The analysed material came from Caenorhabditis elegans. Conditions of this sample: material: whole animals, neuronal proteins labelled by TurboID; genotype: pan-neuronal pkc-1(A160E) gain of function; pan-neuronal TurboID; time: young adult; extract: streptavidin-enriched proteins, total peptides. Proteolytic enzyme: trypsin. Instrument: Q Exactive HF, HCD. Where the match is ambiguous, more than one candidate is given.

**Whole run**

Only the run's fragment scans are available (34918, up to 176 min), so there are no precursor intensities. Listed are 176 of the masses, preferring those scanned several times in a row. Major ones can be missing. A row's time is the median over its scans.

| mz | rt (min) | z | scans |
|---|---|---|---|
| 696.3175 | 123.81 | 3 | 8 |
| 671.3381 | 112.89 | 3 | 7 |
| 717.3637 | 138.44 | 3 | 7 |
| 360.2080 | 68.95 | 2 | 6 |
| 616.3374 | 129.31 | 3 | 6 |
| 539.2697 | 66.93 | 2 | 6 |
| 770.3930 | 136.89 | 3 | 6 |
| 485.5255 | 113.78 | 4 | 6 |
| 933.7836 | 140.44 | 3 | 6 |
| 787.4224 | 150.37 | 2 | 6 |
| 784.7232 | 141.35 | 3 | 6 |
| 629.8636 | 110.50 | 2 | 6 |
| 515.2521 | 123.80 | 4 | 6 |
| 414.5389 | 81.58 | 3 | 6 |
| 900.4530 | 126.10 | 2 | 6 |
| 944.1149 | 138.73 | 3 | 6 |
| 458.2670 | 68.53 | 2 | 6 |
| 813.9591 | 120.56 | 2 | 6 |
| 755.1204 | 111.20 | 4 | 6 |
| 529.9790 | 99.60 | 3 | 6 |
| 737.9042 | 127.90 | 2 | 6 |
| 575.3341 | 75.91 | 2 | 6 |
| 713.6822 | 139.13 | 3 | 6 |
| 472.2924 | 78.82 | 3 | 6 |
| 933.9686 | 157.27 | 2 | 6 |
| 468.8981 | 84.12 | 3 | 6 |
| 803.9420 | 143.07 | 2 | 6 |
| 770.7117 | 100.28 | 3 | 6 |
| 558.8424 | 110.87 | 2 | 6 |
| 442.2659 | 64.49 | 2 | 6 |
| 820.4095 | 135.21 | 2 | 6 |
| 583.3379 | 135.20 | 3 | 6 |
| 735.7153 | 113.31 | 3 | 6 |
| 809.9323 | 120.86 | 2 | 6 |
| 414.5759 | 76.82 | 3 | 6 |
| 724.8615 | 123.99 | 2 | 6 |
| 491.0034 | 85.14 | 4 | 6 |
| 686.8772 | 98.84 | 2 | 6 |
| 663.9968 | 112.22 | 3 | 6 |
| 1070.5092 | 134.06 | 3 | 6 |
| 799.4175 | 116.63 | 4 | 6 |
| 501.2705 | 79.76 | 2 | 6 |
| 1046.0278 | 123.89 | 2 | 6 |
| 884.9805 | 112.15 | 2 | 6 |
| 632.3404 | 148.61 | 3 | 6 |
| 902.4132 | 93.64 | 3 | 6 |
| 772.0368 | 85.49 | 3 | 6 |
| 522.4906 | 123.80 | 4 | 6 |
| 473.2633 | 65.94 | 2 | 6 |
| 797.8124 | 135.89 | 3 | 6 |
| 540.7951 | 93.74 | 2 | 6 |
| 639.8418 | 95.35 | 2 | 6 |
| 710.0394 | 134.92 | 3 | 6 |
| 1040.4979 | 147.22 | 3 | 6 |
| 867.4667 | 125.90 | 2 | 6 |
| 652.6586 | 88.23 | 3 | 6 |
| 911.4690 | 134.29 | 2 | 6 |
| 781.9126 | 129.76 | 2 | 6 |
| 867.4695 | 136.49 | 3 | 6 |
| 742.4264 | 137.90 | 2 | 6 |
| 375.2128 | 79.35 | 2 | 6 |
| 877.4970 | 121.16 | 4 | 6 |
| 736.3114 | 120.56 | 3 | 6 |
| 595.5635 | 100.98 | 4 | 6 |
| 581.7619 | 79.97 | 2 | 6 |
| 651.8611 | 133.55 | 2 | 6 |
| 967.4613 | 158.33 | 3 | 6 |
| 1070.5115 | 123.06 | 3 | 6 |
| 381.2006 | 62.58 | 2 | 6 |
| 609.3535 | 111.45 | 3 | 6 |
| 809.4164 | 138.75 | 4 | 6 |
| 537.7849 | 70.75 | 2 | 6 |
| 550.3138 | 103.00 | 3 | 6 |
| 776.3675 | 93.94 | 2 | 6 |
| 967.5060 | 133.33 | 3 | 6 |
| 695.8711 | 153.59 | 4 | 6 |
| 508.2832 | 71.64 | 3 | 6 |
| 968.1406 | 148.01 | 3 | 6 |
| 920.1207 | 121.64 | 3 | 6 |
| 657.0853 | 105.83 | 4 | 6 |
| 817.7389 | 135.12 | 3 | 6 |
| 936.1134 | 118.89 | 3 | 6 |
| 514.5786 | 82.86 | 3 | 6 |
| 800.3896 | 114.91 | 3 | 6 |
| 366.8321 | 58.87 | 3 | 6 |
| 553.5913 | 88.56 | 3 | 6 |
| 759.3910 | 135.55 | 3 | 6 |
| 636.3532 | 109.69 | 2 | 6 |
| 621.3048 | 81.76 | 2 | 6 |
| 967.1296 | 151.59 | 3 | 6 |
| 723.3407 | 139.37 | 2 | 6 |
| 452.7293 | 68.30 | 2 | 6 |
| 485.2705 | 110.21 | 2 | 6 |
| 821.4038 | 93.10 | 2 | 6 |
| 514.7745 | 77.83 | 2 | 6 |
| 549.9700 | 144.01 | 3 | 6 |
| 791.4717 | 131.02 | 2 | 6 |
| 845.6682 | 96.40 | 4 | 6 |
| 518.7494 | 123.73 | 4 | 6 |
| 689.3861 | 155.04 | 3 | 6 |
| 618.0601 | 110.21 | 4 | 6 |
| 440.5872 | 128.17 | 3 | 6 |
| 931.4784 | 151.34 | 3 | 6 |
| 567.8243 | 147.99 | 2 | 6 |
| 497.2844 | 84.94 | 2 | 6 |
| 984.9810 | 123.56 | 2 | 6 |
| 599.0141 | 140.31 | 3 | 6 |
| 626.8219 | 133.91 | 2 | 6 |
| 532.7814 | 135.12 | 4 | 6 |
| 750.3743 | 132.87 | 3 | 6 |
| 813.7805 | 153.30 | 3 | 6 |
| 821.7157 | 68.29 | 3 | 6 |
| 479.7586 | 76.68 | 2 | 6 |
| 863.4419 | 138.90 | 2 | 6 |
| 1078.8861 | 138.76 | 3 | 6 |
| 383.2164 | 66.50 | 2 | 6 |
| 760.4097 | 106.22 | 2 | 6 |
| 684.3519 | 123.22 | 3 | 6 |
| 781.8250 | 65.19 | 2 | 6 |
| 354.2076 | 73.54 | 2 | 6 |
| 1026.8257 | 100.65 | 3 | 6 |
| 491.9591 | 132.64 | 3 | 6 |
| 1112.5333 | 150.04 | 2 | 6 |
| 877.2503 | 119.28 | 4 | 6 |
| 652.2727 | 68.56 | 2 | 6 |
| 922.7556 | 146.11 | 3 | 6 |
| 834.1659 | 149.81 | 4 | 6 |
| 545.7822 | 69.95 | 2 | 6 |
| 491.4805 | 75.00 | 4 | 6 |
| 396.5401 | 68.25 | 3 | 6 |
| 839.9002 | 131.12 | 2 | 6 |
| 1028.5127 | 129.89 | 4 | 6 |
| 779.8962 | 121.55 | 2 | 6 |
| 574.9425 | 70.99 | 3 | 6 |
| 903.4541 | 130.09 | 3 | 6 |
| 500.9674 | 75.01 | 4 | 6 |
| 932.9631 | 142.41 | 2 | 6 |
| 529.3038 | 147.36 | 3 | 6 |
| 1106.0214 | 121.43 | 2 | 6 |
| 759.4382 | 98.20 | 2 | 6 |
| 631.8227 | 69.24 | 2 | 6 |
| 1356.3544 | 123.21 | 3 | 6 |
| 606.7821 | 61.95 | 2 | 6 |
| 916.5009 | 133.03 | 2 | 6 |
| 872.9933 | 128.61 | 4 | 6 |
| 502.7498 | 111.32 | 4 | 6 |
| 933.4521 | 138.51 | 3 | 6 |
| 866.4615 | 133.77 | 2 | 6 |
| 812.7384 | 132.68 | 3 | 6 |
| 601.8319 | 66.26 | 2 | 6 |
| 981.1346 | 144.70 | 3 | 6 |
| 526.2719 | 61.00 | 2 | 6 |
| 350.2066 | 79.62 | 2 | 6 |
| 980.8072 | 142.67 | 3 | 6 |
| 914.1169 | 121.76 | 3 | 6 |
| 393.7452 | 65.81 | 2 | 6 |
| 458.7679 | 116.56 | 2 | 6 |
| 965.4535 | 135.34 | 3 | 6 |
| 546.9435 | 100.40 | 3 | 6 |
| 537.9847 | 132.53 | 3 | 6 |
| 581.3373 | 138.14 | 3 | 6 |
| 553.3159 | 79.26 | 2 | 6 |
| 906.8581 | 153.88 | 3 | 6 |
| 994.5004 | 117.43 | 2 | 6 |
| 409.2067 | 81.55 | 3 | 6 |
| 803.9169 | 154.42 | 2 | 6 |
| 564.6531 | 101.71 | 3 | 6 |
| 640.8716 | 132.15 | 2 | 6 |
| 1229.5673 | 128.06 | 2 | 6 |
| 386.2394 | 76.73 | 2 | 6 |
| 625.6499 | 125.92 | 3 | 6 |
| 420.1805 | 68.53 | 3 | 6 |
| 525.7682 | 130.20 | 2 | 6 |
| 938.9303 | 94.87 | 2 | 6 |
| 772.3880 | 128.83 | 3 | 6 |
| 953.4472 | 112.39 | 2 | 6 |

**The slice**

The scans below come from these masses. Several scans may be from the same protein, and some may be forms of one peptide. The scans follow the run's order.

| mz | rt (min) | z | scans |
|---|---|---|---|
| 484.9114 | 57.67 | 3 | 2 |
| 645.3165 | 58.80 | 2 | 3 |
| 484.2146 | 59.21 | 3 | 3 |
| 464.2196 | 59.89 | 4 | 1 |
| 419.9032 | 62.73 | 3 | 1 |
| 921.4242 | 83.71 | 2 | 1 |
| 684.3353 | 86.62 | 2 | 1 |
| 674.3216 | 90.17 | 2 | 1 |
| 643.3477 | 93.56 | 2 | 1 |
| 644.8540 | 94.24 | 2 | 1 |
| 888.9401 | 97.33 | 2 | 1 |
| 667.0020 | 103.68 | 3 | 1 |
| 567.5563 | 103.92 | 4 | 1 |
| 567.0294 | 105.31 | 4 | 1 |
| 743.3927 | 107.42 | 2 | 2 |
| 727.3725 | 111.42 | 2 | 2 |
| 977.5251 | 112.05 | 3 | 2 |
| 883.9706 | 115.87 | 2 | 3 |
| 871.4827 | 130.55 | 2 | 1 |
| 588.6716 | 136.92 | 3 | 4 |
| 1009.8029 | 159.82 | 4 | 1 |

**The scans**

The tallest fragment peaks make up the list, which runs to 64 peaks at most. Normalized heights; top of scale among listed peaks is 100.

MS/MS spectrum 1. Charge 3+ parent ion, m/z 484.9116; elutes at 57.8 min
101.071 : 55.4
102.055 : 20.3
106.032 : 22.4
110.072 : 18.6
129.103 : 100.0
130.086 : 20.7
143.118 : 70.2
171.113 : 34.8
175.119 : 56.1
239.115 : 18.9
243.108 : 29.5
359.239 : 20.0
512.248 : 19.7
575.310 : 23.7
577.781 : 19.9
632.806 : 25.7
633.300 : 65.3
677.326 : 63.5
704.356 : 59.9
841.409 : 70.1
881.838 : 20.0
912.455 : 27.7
Peptide call: VAQNQAHESELAR
Probability correct: 99%
Protein: Ribosome-binding protein 1 (tcc-1, Q9GRZ9)
Fragment matches: 101.071 -> Imm-Q, 102.055 -> Imm-E, 110.072 -> Imm-H, 143.118 -> a2, 171.113 -> b2, 175.119 -> y1, 243.108 -> int. QN, 359.239 -> y3, 512.248 -> y9-NH3^2, 575.310 -> y5, 577.781 -> y10^2, 632.806 -> y11-H2O^2, 633.300 -> y11-NH3^2, 677.326 -> y12^2, 704.356 -> y6, 841.409 -> y7, 912.455 -> y8

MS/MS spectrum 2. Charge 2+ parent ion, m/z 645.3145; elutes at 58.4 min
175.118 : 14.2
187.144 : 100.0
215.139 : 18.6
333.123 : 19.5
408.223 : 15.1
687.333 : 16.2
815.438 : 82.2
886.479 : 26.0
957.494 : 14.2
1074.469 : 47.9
Peptide call: C(cam)TAAAPAASTAAAR
Probability correct: 90%
Protein: Ribosome-binding protein 1 (tcc-1, Q9GRZ9)
Fragment matches: 175.118 -> y1, 333.123 -> b3, 408.223 -> y9^2, 815.438 -> y9, 886.479 -> y10

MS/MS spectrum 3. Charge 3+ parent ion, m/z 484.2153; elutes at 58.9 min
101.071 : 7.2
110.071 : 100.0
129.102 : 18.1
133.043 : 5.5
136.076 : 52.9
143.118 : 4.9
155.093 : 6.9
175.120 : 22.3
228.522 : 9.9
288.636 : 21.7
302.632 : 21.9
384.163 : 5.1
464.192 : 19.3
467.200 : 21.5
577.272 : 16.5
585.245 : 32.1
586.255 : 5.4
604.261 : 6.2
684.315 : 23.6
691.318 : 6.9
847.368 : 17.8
Peptide call: HQGSGHYVC(cam)SYR
Probability correct: 90%
Protein: Calponin-homology (CH) domain-containing protein (fln-1, U4PBJ9)
Fragment matches: 101.071 -> Imm-Q, 110.071 -> Imm-H, 133.043 -> Imm-C(cam), 136.076 -> Imm-Y, 175.120 -> y1, 302.632 -> b6^2, 384.163 -> b7^2, 467.200 -> b5, 585.245 -> y4, 586.255 -> b6-H2O, 604.261 -> b6, 684.315 -> y5, 847.368 -> y6

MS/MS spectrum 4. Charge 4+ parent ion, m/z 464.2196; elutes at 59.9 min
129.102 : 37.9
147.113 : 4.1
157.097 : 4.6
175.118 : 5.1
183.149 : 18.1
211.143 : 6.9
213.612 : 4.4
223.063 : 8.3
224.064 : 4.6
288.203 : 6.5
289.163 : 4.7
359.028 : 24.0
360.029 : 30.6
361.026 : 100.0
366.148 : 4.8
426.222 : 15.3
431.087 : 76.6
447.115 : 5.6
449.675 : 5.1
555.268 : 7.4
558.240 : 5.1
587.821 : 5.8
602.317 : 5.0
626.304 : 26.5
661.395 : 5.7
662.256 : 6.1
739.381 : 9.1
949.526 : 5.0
Peptide call: NEHGNHSEPLLAEHNR
Probability correct: 90%
Protein: Uncharacterized protein (CELE_W05B5.1, F5GUG7)
Fragment matches: 175.118 -> y1, 213.612 -> y3^2, 289.163 -> y2, 426.222 -> y3, 555.268 -> y4, 558.240 -> b10^2, 626.304 -> y5, 739.381 -> y6, 949.526 -> y8

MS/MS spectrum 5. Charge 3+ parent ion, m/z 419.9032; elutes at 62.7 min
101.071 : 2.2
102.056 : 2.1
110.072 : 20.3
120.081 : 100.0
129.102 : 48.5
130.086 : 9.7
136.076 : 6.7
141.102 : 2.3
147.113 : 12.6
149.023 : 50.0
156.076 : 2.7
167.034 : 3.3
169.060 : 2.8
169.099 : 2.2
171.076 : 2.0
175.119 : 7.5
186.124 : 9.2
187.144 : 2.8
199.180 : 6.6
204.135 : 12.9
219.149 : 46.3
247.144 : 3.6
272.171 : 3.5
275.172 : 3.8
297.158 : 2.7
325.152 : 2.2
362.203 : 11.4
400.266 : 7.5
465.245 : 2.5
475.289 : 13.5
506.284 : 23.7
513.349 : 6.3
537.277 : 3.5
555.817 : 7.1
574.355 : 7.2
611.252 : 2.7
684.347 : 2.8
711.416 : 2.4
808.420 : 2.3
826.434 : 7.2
Peptide call: FVGKDHVLSAGK
Probability correct: 99%
Protein: WD_REPEATS_REGION domain-containing protein (CELE_Y45F10D.7, O62477)
Fragment matches: 110.072 -> Imm-H, 120.081 -> Imm-F, 129.102 -> y1-H2O, 130.086 -> y1-NH3, 147.113 -> y1, 186.124 -> y2-H2O, 204.135 -> y2, 219.149 -> a2, 247.144 -> b2, 275.172 -> y3, 362.203 -> y4, 465.245 -> int. DHVL, 475.289 -> y5, 506.284 -> y10^2, 555.817 -> y11^2, 574.355 -> y6, 684.347 -> b6, 711.416 -> y7, 826.434 -> y8

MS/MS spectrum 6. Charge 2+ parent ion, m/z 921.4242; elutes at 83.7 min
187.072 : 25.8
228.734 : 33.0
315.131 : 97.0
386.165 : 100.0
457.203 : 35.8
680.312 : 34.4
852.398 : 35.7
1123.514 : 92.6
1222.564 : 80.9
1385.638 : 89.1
Peptide call: DAQAAYVEAATASETSEK
Probability correct: 90%
Protein: TLDc domain-containing protein (CELE_Y39A3CL.4, A0A8S4QCF9)
Fragment matches: 187.072 -> b2, 315.131 -> b3, 386.165 -> b4, 457.203 -> b5, 680.312 -> y6, 852.398 -> y8, 1123.514 -> y11, 1222.564 -> y12, 1385.638 -> y13

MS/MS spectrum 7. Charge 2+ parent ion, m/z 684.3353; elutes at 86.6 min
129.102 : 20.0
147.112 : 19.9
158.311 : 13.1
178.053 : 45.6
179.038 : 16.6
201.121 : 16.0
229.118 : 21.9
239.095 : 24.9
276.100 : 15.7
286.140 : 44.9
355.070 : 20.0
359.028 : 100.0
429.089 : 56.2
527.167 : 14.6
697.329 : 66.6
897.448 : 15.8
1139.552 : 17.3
Peptide call: IDGANSIYC(cam)NLK
Probability correct: 90%
Protein: TLDc domain-containing protein (CELE_Y39A3CL.4, A0A8S4QCF9)
Fragment matches: 129.102 -> y1-H2O, 147.112 -> y1, 201.121 -> a2, 229.118 -> b2, 286.140 -> b3, 697.329 -> y5, 897.448 -> y7, 1139.552 -> y10

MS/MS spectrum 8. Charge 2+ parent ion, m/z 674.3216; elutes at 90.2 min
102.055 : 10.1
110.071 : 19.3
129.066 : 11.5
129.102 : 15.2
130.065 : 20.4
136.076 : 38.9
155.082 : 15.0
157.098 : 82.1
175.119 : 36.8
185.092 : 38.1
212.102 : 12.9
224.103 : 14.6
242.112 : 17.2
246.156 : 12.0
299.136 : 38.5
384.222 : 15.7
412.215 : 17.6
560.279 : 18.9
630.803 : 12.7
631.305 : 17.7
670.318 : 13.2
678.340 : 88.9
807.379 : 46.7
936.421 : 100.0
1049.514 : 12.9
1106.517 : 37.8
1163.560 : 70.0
Peptide call: SPGGIEEPC(cam)FVR
Probability correct: 99%
Protein: Calponin-homology (CH) domain-containing protein (fln-1, U4PBJ9)
Fragment matches: 102.055 -> Imm-E, 155.082 -> int. PG, 157.098 -> a2, 175.119 -> y1, 185.092 -> b2, 212.102 -> int. PGG, 224.103 -> b3-H2O, 242.112 -> b3, 299.136 -> b4, 384.222 -> a5, 412.215 -> b5, 630.803 -> y11^2, 631.305 -> y11^2 13C, 678.340 -> y5, 807.379 -> y6, 936.421 -> y7, 1049.514 -> y8, 1106.517 -> y9, 1163.560 -> y10

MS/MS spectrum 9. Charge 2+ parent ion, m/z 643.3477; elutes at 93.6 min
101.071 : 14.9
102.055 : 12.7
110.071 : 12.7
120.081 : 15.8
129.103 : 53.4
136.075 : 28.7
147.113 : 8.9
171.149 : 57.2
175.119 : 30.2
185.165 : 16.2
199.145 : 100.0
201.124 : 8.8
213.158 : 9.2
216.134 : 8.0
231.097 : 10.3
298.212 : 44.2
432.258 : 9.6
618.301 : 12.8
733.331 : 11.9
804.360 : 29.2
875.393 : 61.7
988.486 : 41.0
Peptide call: VVVIAADQEWR
Probability correct: 99%
Protein: TLDc domain-containing protein (CELE_Y39A3CL.4, A0A8S4QCF9)
Fragment matches: 101.071 -> Imm-Q, 102.055 -> Imm-E, 171.149 -> a2, 175.119 -> y1, 185.165 -> int. VI-CO, 199.145 -> b2, 213.158 -> int. VI, 298.212 -> b3, 618.301 -> y4, 733.331 -> y5, 804.360 -> y6, 875.393 -> y7, 988.486 -> y8

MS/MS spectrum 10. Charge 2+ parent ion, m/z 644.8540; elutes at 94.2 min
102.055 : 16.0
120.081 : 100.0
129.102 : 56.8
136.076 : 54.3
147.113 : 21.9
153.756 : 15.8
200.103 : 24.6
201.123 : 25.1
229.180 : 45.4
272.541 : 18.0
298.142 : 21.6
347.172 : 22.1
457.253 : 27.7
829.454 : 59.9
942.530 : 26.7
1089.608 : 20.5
Peptide call: QAFLSATIPNAR
Probability correct: 90%
Protein: mRNA transport homolog 4 (mtr-4, Q23223)
Fragment matches: 120.081 -> Imm-F, 200.103 -> b2, 201.123 -> int. LS, 347.172 -> b3, 457.253 -> y4, 829.454 -> y8, 942.530 -> y9, 1089.608 -> y10

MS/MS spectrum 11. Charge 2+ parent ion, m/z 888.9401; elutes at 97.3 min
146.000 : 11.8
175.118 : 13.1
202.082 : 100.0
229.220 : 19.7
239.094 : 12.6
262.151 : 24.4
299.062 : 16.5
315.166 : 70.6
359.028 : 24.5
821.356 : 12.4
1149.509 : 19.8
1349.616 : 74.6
Peptide call: SNLISITNIQNSDDSR
Probability correct: 90%
Protein: Probable 3',5'-cyclic-AMP phosphodiesterase pde-4 (pde-4, Q22000)
Fragment matches: 175.118 -> y1, 202.082 -> b2, 262.151 -> y2, 315.166 -> b3, 1149.509 -> y10, 1349.616 -> y12

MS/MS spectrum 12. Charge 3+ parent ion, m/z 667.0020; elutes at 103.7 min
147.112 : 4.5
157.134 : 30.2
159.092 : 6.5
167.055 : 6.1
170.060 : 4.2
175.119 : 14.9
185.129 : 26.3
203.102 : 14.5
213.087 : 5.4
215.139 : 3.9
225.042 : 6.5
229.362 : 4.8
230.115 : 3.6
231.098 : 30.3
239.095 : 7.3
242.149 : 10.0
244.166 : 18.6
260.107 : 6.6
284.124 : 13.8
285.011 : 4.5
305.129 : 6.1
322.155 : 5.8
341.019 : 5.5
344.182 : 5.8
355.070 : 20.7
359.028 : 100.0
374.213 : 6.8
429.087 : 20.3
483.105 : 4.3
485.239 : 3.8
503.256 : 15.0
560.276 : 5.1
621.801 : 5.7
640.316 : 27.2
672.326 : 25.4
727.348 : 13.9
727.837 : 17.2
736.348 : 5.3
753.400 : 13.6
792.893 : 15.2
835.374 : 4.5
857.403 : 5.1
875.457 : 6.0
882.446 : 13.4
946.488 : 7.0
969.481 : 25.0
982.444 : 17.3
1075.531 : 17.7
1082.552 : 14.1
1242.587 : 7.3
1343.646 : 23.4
Peptide call: LATELQTC(cam)LSELHEQAR
Probability correct: 99%
Protein: mRNA transport homolog 4 (mtr-4, Q23223)
Fragment matches: 157.134 -> a2, 175.119 -> y1, 185.129 -> b2, 203.102 -> int. TE-CO, 213.087 -> int. TE-H2O, 230.115 -> int. QT, 231.098 -> int. TE, 242.149 -> int. LQ, 344.182 -> int. TEL, 374.213 -> y3, 485.239 -> y8^2, 503.256 -> y4, 621.801 -> y10^2, 640.316 -> y5, 672.326 -> y11^2, 727.348 -> y12-H2O^2, 727.837 -> y12-NH3^2, 736.348 -> y12^2, 753.400 -> y6, 792.893 -> y13^2, 857.403 -> y14^2, 882.446 -> y7, 969.481 -> y8, 1082.552 -> y9, 1242.587 -> y10, 1343.646 -> y11

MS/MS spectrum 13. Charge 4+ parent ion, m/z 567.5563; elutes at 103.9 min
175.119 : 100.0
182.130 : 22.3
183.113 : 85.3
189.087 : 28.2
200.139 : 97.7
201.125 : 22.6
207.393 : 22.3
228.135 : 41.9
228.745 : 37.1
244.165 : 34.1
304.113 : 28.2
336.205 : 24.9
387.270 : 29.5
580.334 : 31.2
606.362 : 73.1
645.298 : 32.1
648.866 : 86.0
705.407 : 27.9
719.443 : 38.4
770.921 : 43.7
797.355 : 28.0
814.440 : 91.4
Peptide call: QVLNNASMIHQRPLYDVLR
Probability correct: 90%
Protein: Eukaryotic translation initiation factor 4E-2 (ife-2, Q21693)
Fragment matches: 175.119 -> y1, 200.139 -> a2, 228.135 -> b2, 387.270 -> y3, 580.334 -> y9^2, 648.866 -> y10^2, 705.407 -> y11^2, 770.921 -> y12^2, 814.440 -> y13^2

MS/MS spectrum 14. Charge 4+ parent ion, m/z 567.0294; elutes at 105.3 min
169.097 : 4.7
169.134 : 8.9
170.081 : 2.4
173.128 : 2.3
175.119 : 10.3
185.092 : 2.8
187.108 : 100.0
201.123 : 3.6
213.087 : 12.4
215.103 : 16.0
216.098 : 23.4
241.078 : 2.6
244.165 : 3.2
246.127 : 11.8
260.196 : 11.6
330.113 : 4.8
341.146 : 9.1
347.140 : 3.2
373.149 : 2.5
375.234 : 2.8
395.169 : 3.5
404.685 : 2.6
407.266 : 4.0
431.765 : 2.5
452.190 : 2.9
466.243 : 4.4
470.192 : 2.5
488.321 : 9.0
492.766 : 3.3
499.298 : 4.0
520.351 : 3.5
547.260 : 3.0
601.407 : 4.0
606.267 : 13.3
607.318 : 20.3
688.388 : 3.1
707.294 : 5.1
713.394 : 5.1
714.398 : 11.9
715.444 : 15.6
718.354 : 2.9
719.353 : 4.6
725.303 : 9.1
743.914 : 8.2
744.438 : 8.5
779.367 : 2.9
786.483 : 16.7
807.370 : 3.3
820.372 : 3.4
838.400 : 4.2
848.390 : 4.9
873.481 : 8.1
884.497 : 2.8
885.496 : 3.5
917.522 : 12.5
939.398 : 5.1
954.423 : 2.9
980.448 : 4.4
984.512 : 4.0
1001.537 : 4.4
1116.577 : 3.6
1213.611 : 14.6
Peptide call: DVEQHGIC(cam)LPDQESHLFLK
Probability correct: 99%
Protein: Calponin-homology (CH) domain-containing protein (fln-1, U4PBJ9)
Fragment matches: 185.092 -> int. PD-CO, 187.108 -> a2, 213.087 -> int. PD, 215.103 -> b2, 260.196 -> y2, 341.146 -> int. PDQ, 395.169 -> int. EQH, 407.266 -> y3, 452.190 -> int. EQHG, 492.766 -> y8-NH3^2, 520.351 -> y4, 607.318 -> y10^2, 744.438 -> y6, 779.367 -> b7, 873.481 -> y7, 939.398 -> b8, 984.512 -> y8-NH3, 1001.537 -> y8, 1116.577 -> y9, 1213.611 -> y10

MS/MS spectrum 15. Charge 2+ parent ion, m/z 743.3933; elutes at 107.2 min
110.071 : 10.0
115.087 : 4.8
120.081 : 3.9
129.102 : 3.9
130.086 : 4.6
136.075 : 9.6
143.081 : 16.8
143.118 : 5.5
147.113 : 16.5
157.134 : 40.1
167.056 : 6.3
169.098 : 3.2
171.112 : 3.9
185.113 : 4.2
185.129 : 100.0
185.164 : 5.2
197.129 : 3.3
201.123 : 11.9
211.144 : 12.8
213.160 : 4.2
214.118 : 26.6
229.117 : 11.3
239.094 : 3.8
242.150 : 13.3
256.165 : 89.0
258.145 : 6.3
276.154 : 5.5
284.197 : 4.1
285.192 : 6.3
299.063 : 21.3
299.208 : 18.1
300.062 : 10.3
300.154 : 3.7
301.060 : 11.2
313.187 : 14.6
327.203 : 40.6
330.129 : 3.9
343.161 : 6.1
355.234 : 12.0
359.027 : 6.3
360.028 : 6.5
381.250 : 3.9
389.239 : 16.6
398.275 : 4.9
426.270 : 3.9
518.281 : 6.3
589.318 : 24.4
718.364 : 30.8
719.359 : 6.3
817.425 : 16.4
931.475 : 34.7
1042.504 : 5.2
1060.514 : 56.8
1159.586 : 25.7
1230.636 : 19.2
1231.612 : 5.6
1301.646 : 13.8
Peptide call: LAAAVENVEAELEK
Probability correct: 99%
Protein: Ribosome-binding protein 1 (tcc-1, Q9GRZ9)
Fragment matches: 115.087 -> int. AA-CO, 129.102 -> y1-H2O, 130.086 -> y1-NH3, 143.081 -> int. AA, 143.118 -> int. AV-CO, 147.113 -> y1, 157.134 -> a2, 171.112 -> int. AV, 185.129 -> b2, 201.123 -> int. VE-CO, 214.118 -> int. NV, 229.117 -> int. VE, 242.150 -> int. AAV, 256.165 -> b3, 258.145 -> y2-H2O, 276.154 -> y2, 299.208 -> a4, 300.154 -> int. AVE, 313.187 -> int. AAAV, 327.203 -> b4, 330.129 -> int. EAE, 343.161 -> int. VEN, 389.239 -> y3, 398.275 -> a5, 426.270 -> b5, 518.281 -> y4, 589.318 -> y5, 718.364 -> y6, 817.425 -> y7, 931.475 -> y8, 1042.504 -> y9-H2O, 1060.514 -> y9, 1159.586 -> y10, 1230.636 -> y11, 1301.646 -> y12

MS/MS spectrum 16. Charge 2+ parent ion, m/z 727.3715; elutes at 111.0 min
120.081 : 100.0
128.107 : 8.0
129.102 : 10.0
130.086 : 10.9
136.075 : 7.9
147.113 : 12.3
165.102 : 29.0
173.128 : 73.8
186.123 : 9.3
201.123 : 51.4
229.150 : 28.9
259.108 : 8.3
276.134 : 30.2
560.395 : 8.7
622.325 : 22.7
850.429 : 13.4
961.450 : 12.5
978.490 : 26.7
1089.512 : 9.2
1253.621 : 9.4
Peptide call: SIFQQDLSGSLMK
Probability correct: 90%
Protein: TLDc domain-containing protein (CELE_Y39A3CL.4, A0A8S4QCF9)
Fragment matches: 120.081 -> Imm-F, 129.102 -> y1-H2O, 130.086 -> y1-NH3, 147.113 -> y1, 173.128 -> a2, 201.123 -> b2, 276.134 -> int. FQ, 622.325 -> y6, 850.429 -> y8, 978.490 -> y9, 1089.512 -> y10-NH3, 1253.621 -> y11

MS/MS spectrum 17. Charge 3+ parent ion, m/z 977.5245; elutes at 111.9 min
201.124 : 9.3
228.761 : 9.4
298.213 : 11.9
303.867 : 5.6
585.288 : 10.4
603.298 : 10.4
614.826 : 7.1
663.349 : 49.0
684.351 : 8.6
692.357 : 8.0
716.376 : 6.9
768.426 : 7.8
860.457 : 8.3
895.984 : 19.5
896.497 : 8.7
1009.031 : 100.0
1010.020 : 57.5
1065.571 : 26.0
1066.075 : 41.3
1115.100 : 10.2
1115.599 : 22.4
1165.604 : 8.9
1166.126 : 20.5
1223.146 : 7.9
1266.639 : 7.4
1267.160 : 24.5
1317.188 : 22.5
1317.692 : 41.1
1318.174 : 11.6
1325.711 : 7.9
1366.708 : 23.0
Peptide call: VVVTSDTVIPEAPSPIPPPAQFEEVRR
Probability correct: 90%
Protein: Uncharacterized protein (CELE_W05B5.1, F5GUG7)
Fragment matches: 201.124 -> int. VT, 298.213 -> b3, 614.826 -> y10^2, 663.349 -> y11^2, 684.351 -> b7-H2O, 768.426 -> y13^2, 860.457 -> y15^2, 895.984 -> y16^2, 896.497 -> b9-H2O, 1009.031 -> y18^2, 1065.571 -> y19^2, 1066.075 -> y19^2 13C, 1115.100 -> y20^2, 1115.599 -> y20^2 13C, 1223.146 -> y22^2, 1266.639 -> y23^2, 1317.188 -> y24^2, 1317.692 -> y24^2 13C, 1325.711 -> y11, 1366.708 -> y25^2

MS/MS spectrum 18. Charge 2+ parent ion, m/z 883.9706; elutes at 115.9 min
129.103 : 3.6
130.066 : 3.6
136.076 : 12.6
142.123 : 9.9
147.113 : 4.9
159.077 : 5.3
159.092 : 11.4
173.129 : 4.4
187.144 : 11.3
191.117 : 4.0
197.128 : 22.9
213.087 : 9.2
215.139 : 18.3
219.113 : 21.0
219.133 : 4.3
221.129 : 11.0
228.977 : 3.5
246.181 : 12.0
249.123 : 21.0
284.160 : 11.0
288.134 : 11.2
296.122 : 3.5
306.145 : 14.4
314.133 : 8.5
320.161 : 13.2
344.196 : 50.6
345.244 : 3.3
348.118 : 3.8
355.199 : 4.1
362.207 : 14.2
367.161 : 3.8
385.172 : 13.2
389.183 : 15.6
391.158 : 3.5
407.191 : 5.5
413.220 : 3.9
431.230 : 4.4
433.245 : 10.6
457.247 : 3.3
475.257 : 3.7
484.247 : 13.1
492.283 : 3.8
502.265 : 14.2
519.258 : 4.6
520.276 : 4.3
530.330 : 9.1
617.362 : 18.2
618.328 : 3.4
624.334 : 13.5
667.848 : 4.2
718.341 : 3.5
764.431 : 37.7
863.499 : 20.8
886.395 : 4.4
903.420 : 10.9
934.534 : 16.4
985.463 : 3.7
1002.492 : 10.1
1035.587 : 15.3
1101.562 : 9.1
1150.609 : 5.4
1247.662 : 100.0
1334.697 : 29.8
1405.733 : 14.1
Peptide call: LTFASPDTAVFSNAVVK
Probability correct: 99%
Protein: ATP synthase subunit delta, mitochondrial (F58F12.1, Q09544)
Fragment matches: 129.103 -> y1-H2O, 147.113 -> y1, 159.077 -> int. AS, 187.144 -> a2, 191.117 -> int. FA-CO, 197.128 -> b2-H2O, 213.087 -> int. PD, 215.139 -> b2, 219.113 -> int. FA, 221.129 -> int. TF-CO, 246.181 -> y2, 249.123 -> int. TF, 288.134 -> int. FAS-H2O, 296.122 -> int. PDT-H2O, 306.145 -> int. FAS, 314.133 -> int. PDT, 320.161 -> int. TFA, 344.196 -> b3-H2O, 362.207 -> b3, 385.172 -> int. PDTA, 407.191 -> int. TFAS, 433.245 -> b4, 492.283 -> a5, 502.265 -> b5-H2O, 520.276 -> b5, 530.330 -> y5, 617.362 -> y6, 624.334 -> y12^2, 667.848 -> y13^2, 764.431 -> y7, 863.499 -> y8, 934.534 -> y9, 1035.587 -> y10, 1150.609 -> y11, 1247.662 -> y12, 1334.697 -> y13, 1405.733 -> y14

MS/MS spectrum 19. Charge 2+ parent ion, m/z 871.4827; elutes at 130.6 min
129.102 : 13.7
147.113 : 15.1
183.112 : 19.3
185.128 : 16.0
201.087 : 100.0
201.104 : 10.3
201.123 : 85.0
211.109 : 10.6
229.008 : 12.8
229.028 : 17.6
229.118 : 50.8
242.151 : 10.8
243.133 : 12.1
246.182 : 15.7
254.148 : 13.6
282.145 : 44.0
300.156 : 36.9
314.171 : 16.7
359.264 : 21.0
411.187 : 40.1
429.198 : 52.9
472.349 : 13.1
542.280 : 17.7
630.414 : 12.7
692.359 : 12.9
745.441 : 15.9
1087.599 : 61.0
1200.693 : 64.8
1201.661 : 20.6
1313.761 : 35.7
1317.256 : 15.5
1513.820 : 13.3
Peptide call: EVAEIIDNLDGTILVK
Probability correct: 99%
Protein: Calponin-homology (CH) domain-containing protein (fln-1, U4PBJ9)
Fragment matches: 129.102 -> y1-H2O, 147.113 -> y1, 201.087 -> int. AE, 201.123 -> a2, 211.109 -> b2-H2O, 229.118 -> b2, 243.133 -> int. EI, 246.182 -> y2, 282.145 -> b3-H2O, 300.156 -> b3, 314.171 -> int. AEI, 359.264 -> y3, 411.187 -> b4-H2O, 429.198 -> b4, 472.349 -> y4, 542.280 -> b5, 630.414 -> y6, 745.441 -> y7, 1087.599 -> y10, 1200.693 -> y11, 1313.761 -> y12, 1513.820 -> y14

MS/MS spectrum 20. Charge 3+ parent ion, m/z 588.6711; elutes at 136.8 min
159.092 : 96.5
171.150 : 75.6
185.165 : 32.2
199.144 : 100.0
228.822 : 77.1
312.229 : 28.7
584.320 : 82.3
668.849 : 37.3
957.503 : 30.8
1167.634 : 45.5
Peptide call: VVLVWPILHLC(cam)STAR
Probability correct: 90%
Protein: Very-long-chain (3R)-3-hydroxyacyl-CoA dehydratase hpo-8 (hpo-8, O17040)
Fragment matches: 159.092 -> Imm-W, 171.150 -> a2, 199.144 -> b2, 312.229 -> b3, 584.320 -> y10^2, 668.849 -> y11-NH3^2, 957.503 -> y8, 1167.634 -> y10

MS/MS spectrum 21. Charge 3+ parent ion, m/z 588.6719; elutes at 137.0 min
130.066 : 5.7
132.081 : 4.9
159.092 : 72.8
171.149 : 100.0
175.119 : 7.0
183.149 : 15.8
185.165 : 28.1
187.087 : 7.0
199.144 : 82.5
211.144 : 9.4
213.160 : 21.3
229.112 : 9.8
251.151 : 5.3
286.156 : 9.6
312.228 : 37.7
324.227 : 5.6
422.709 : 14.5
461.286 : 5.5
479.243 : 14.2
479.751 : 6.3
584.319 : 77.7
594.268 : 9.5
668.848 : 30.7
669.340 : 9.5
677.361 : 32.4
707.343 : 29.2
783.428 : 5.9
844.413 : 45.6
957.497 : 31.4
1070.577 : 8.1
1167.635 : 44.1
Same precursor as scan 20 and at about the same time. Recurring here: scan 20's b2, b3, y8, y10 and y10^2.
Peptide call: VVLVWPILHLC(cam)STAR
Probability correct: 99%
Protein: Very-long-chain (3R)-3-hydroxyacyl-CoA dehydratase hpo-8 (hpo-8, O17040)
Fragment matches: 159.092 -> Imm-W, 171.149 -> a2, 175.119 -> y1, 183.149 -> int. PI-CO, 185.165 -> int. VL-CO, 199.144 -> b2, 211.144 -> int. PI, 213.160 -> int. VL, 251.151 -> int. LH, 286.156 -> int. VW, 312.228 -> b3, 324.227 -> int. PIL, 422.709 -> y7^2, 461.286 -> int. PILH, 479.243 -> y8^2, 584.319 -> y10^2, 594.268 -> y5, 668.848 -> y11-NH3^2, 677.361 -> y11^2, 707.343 -> y6, 783.428 -> y13^2, 844.413 -> y7, 957.497 -> y8, 1070.577 -> y9, 1167.635 -> y10

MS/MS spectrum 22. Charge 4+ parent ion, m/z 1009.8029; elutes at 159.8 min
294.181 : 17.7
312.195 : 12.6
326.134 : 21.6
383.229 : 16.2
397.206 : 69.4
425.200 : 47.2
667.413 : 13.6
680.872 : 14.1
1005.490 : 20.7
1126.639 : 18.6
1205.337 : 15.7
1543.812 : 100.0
Peptide call: (pyro)-QVDVPTLAGMVGVLANHVPTIGVLKPGVVSVTTNEGTVQR
Probability correct: 60%
Protein: ATP synthase subunit delta, mitochondrial (F58F12.1, Q09544), if the peptide is right
Fragment matches: 326.134 -> b3, 383.229 -> int. PTLA, 397.206 -> a4, 425.200 -> b4, 1005.490 -> y9, 1126.639 -> y22^2, 1543.812 -> y15

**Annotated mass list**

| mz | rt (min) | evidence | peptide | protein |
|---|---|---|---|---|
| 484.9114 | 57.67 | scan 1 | VAQNQAHESELAR | tcc-1 |
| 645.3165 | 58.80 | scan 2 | C(cam)TAAAPAASTAAAR | tcc-1 |
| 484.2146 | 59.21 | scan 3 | HQGSGHYVC(cam)SYR | fln-1 |
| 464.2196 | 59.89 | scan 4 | NEHGNHSEPLLAEHNR | Uncharacterized protein (F5GUG7) |
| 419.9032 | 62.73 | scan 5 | FVGKDHVLSAGK | WD_REPEATS_REGION domain-containing protein (O62477) |
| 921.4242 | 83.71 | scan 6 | DAQAAYVEAATASETSEK | TLDc domain-containing protein (A0A8S4QCF9) |
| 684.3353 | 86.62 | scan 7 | IDGANSIYC(cam)NLK | TLDc domain-containing protein (A0A8S4QCF9) |
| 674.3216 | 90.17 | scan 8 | SPGGIEEPC(cam)FVR | fln-1 |
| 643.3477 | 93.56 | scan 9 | VVVIAADQEWR | TLDc domain-containing protein (A0A8S4QCF9) |
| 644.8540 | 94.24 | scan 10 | QAFLSATIPNAR | mtr-4 |
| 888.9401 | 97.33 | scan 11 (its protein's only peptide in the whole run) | SNLISITNIQNSDDSR | pde-4 (rests on one peptide) |
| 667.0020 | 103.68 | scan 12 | LATELQTC(cam)LSELHEQAR | mtr-4 |
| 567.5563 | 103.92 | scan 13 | QVLNNASMIHQRPLYDVLR | ife-2 |
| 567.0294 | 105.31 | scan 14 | DVEQHGIC(cam)LPDQESHLFLK | fln-1 |
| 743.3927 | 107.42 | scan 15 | LAAAVENVEAELEK | tcc-1 |
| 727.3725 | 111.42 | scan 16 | SIFQQDLSGSLMK | TLDc domain-containing protein (A0A8S4QCF9) |
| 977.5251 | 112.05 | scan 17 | VVVTSDTVIPEAPSPIPPPAQFEEVRR | Uncharacterized protein (F5GUG7) |
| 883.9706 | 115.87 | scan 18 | LTFASPDTAVFSNAVVK | F58F12.1 |
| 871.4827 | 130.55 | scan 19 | EVAEIIDNLDGTILVK | fln-1 |
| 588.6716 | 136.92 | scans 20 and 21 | VVLVWPILHLC(cam)STAR | hpo-8 |
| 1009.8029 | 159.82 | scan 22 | (pyro)-QVDVPTLAGMVGVLANHVPTIGVLKPGVVSVTTNEGTVQR (uncertain) | F58F12.1, if the peptide is right |

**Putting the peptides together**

- Scans 1, 2 and 15: 3 peptides of Ribosome-binding protein 1 (tcc-1, Q9GRZ9). These scans cover residues 236-248, 341-354 and 619-632 of its 676 residues.
- Scans 3, 8, 14 and 19: 4 peptides of Calponin-homology (CH) domain-containing protein (fln-1, U4PBJ9). These scans cover residues 1431-1446, 1603-1614, 1763-1781 and 2221-2232 of its 2259 residues.
- Scans 4 and 17: 2 peptides of Uncharacterized protein (CELE_W05B5.1, F5GUG7). These scans cover residues 52-78 and 169-184 of its 214 residues.
- Scans 6, 7, 9 and 16: 4 peptides of TLDc domain-containing protein (CELE_Y39A3CL.4, A0A8S4QCF9). These scans cover residues 61-73, 260-270, 293-304 and 398-415 of its 415 residues.
- Scans 10 and 12: 2 peptides of mRNA transport homolog 4 (mtr-4, Q23223). These scans cover residues 265-276 and 908-924 of its 1026 residues.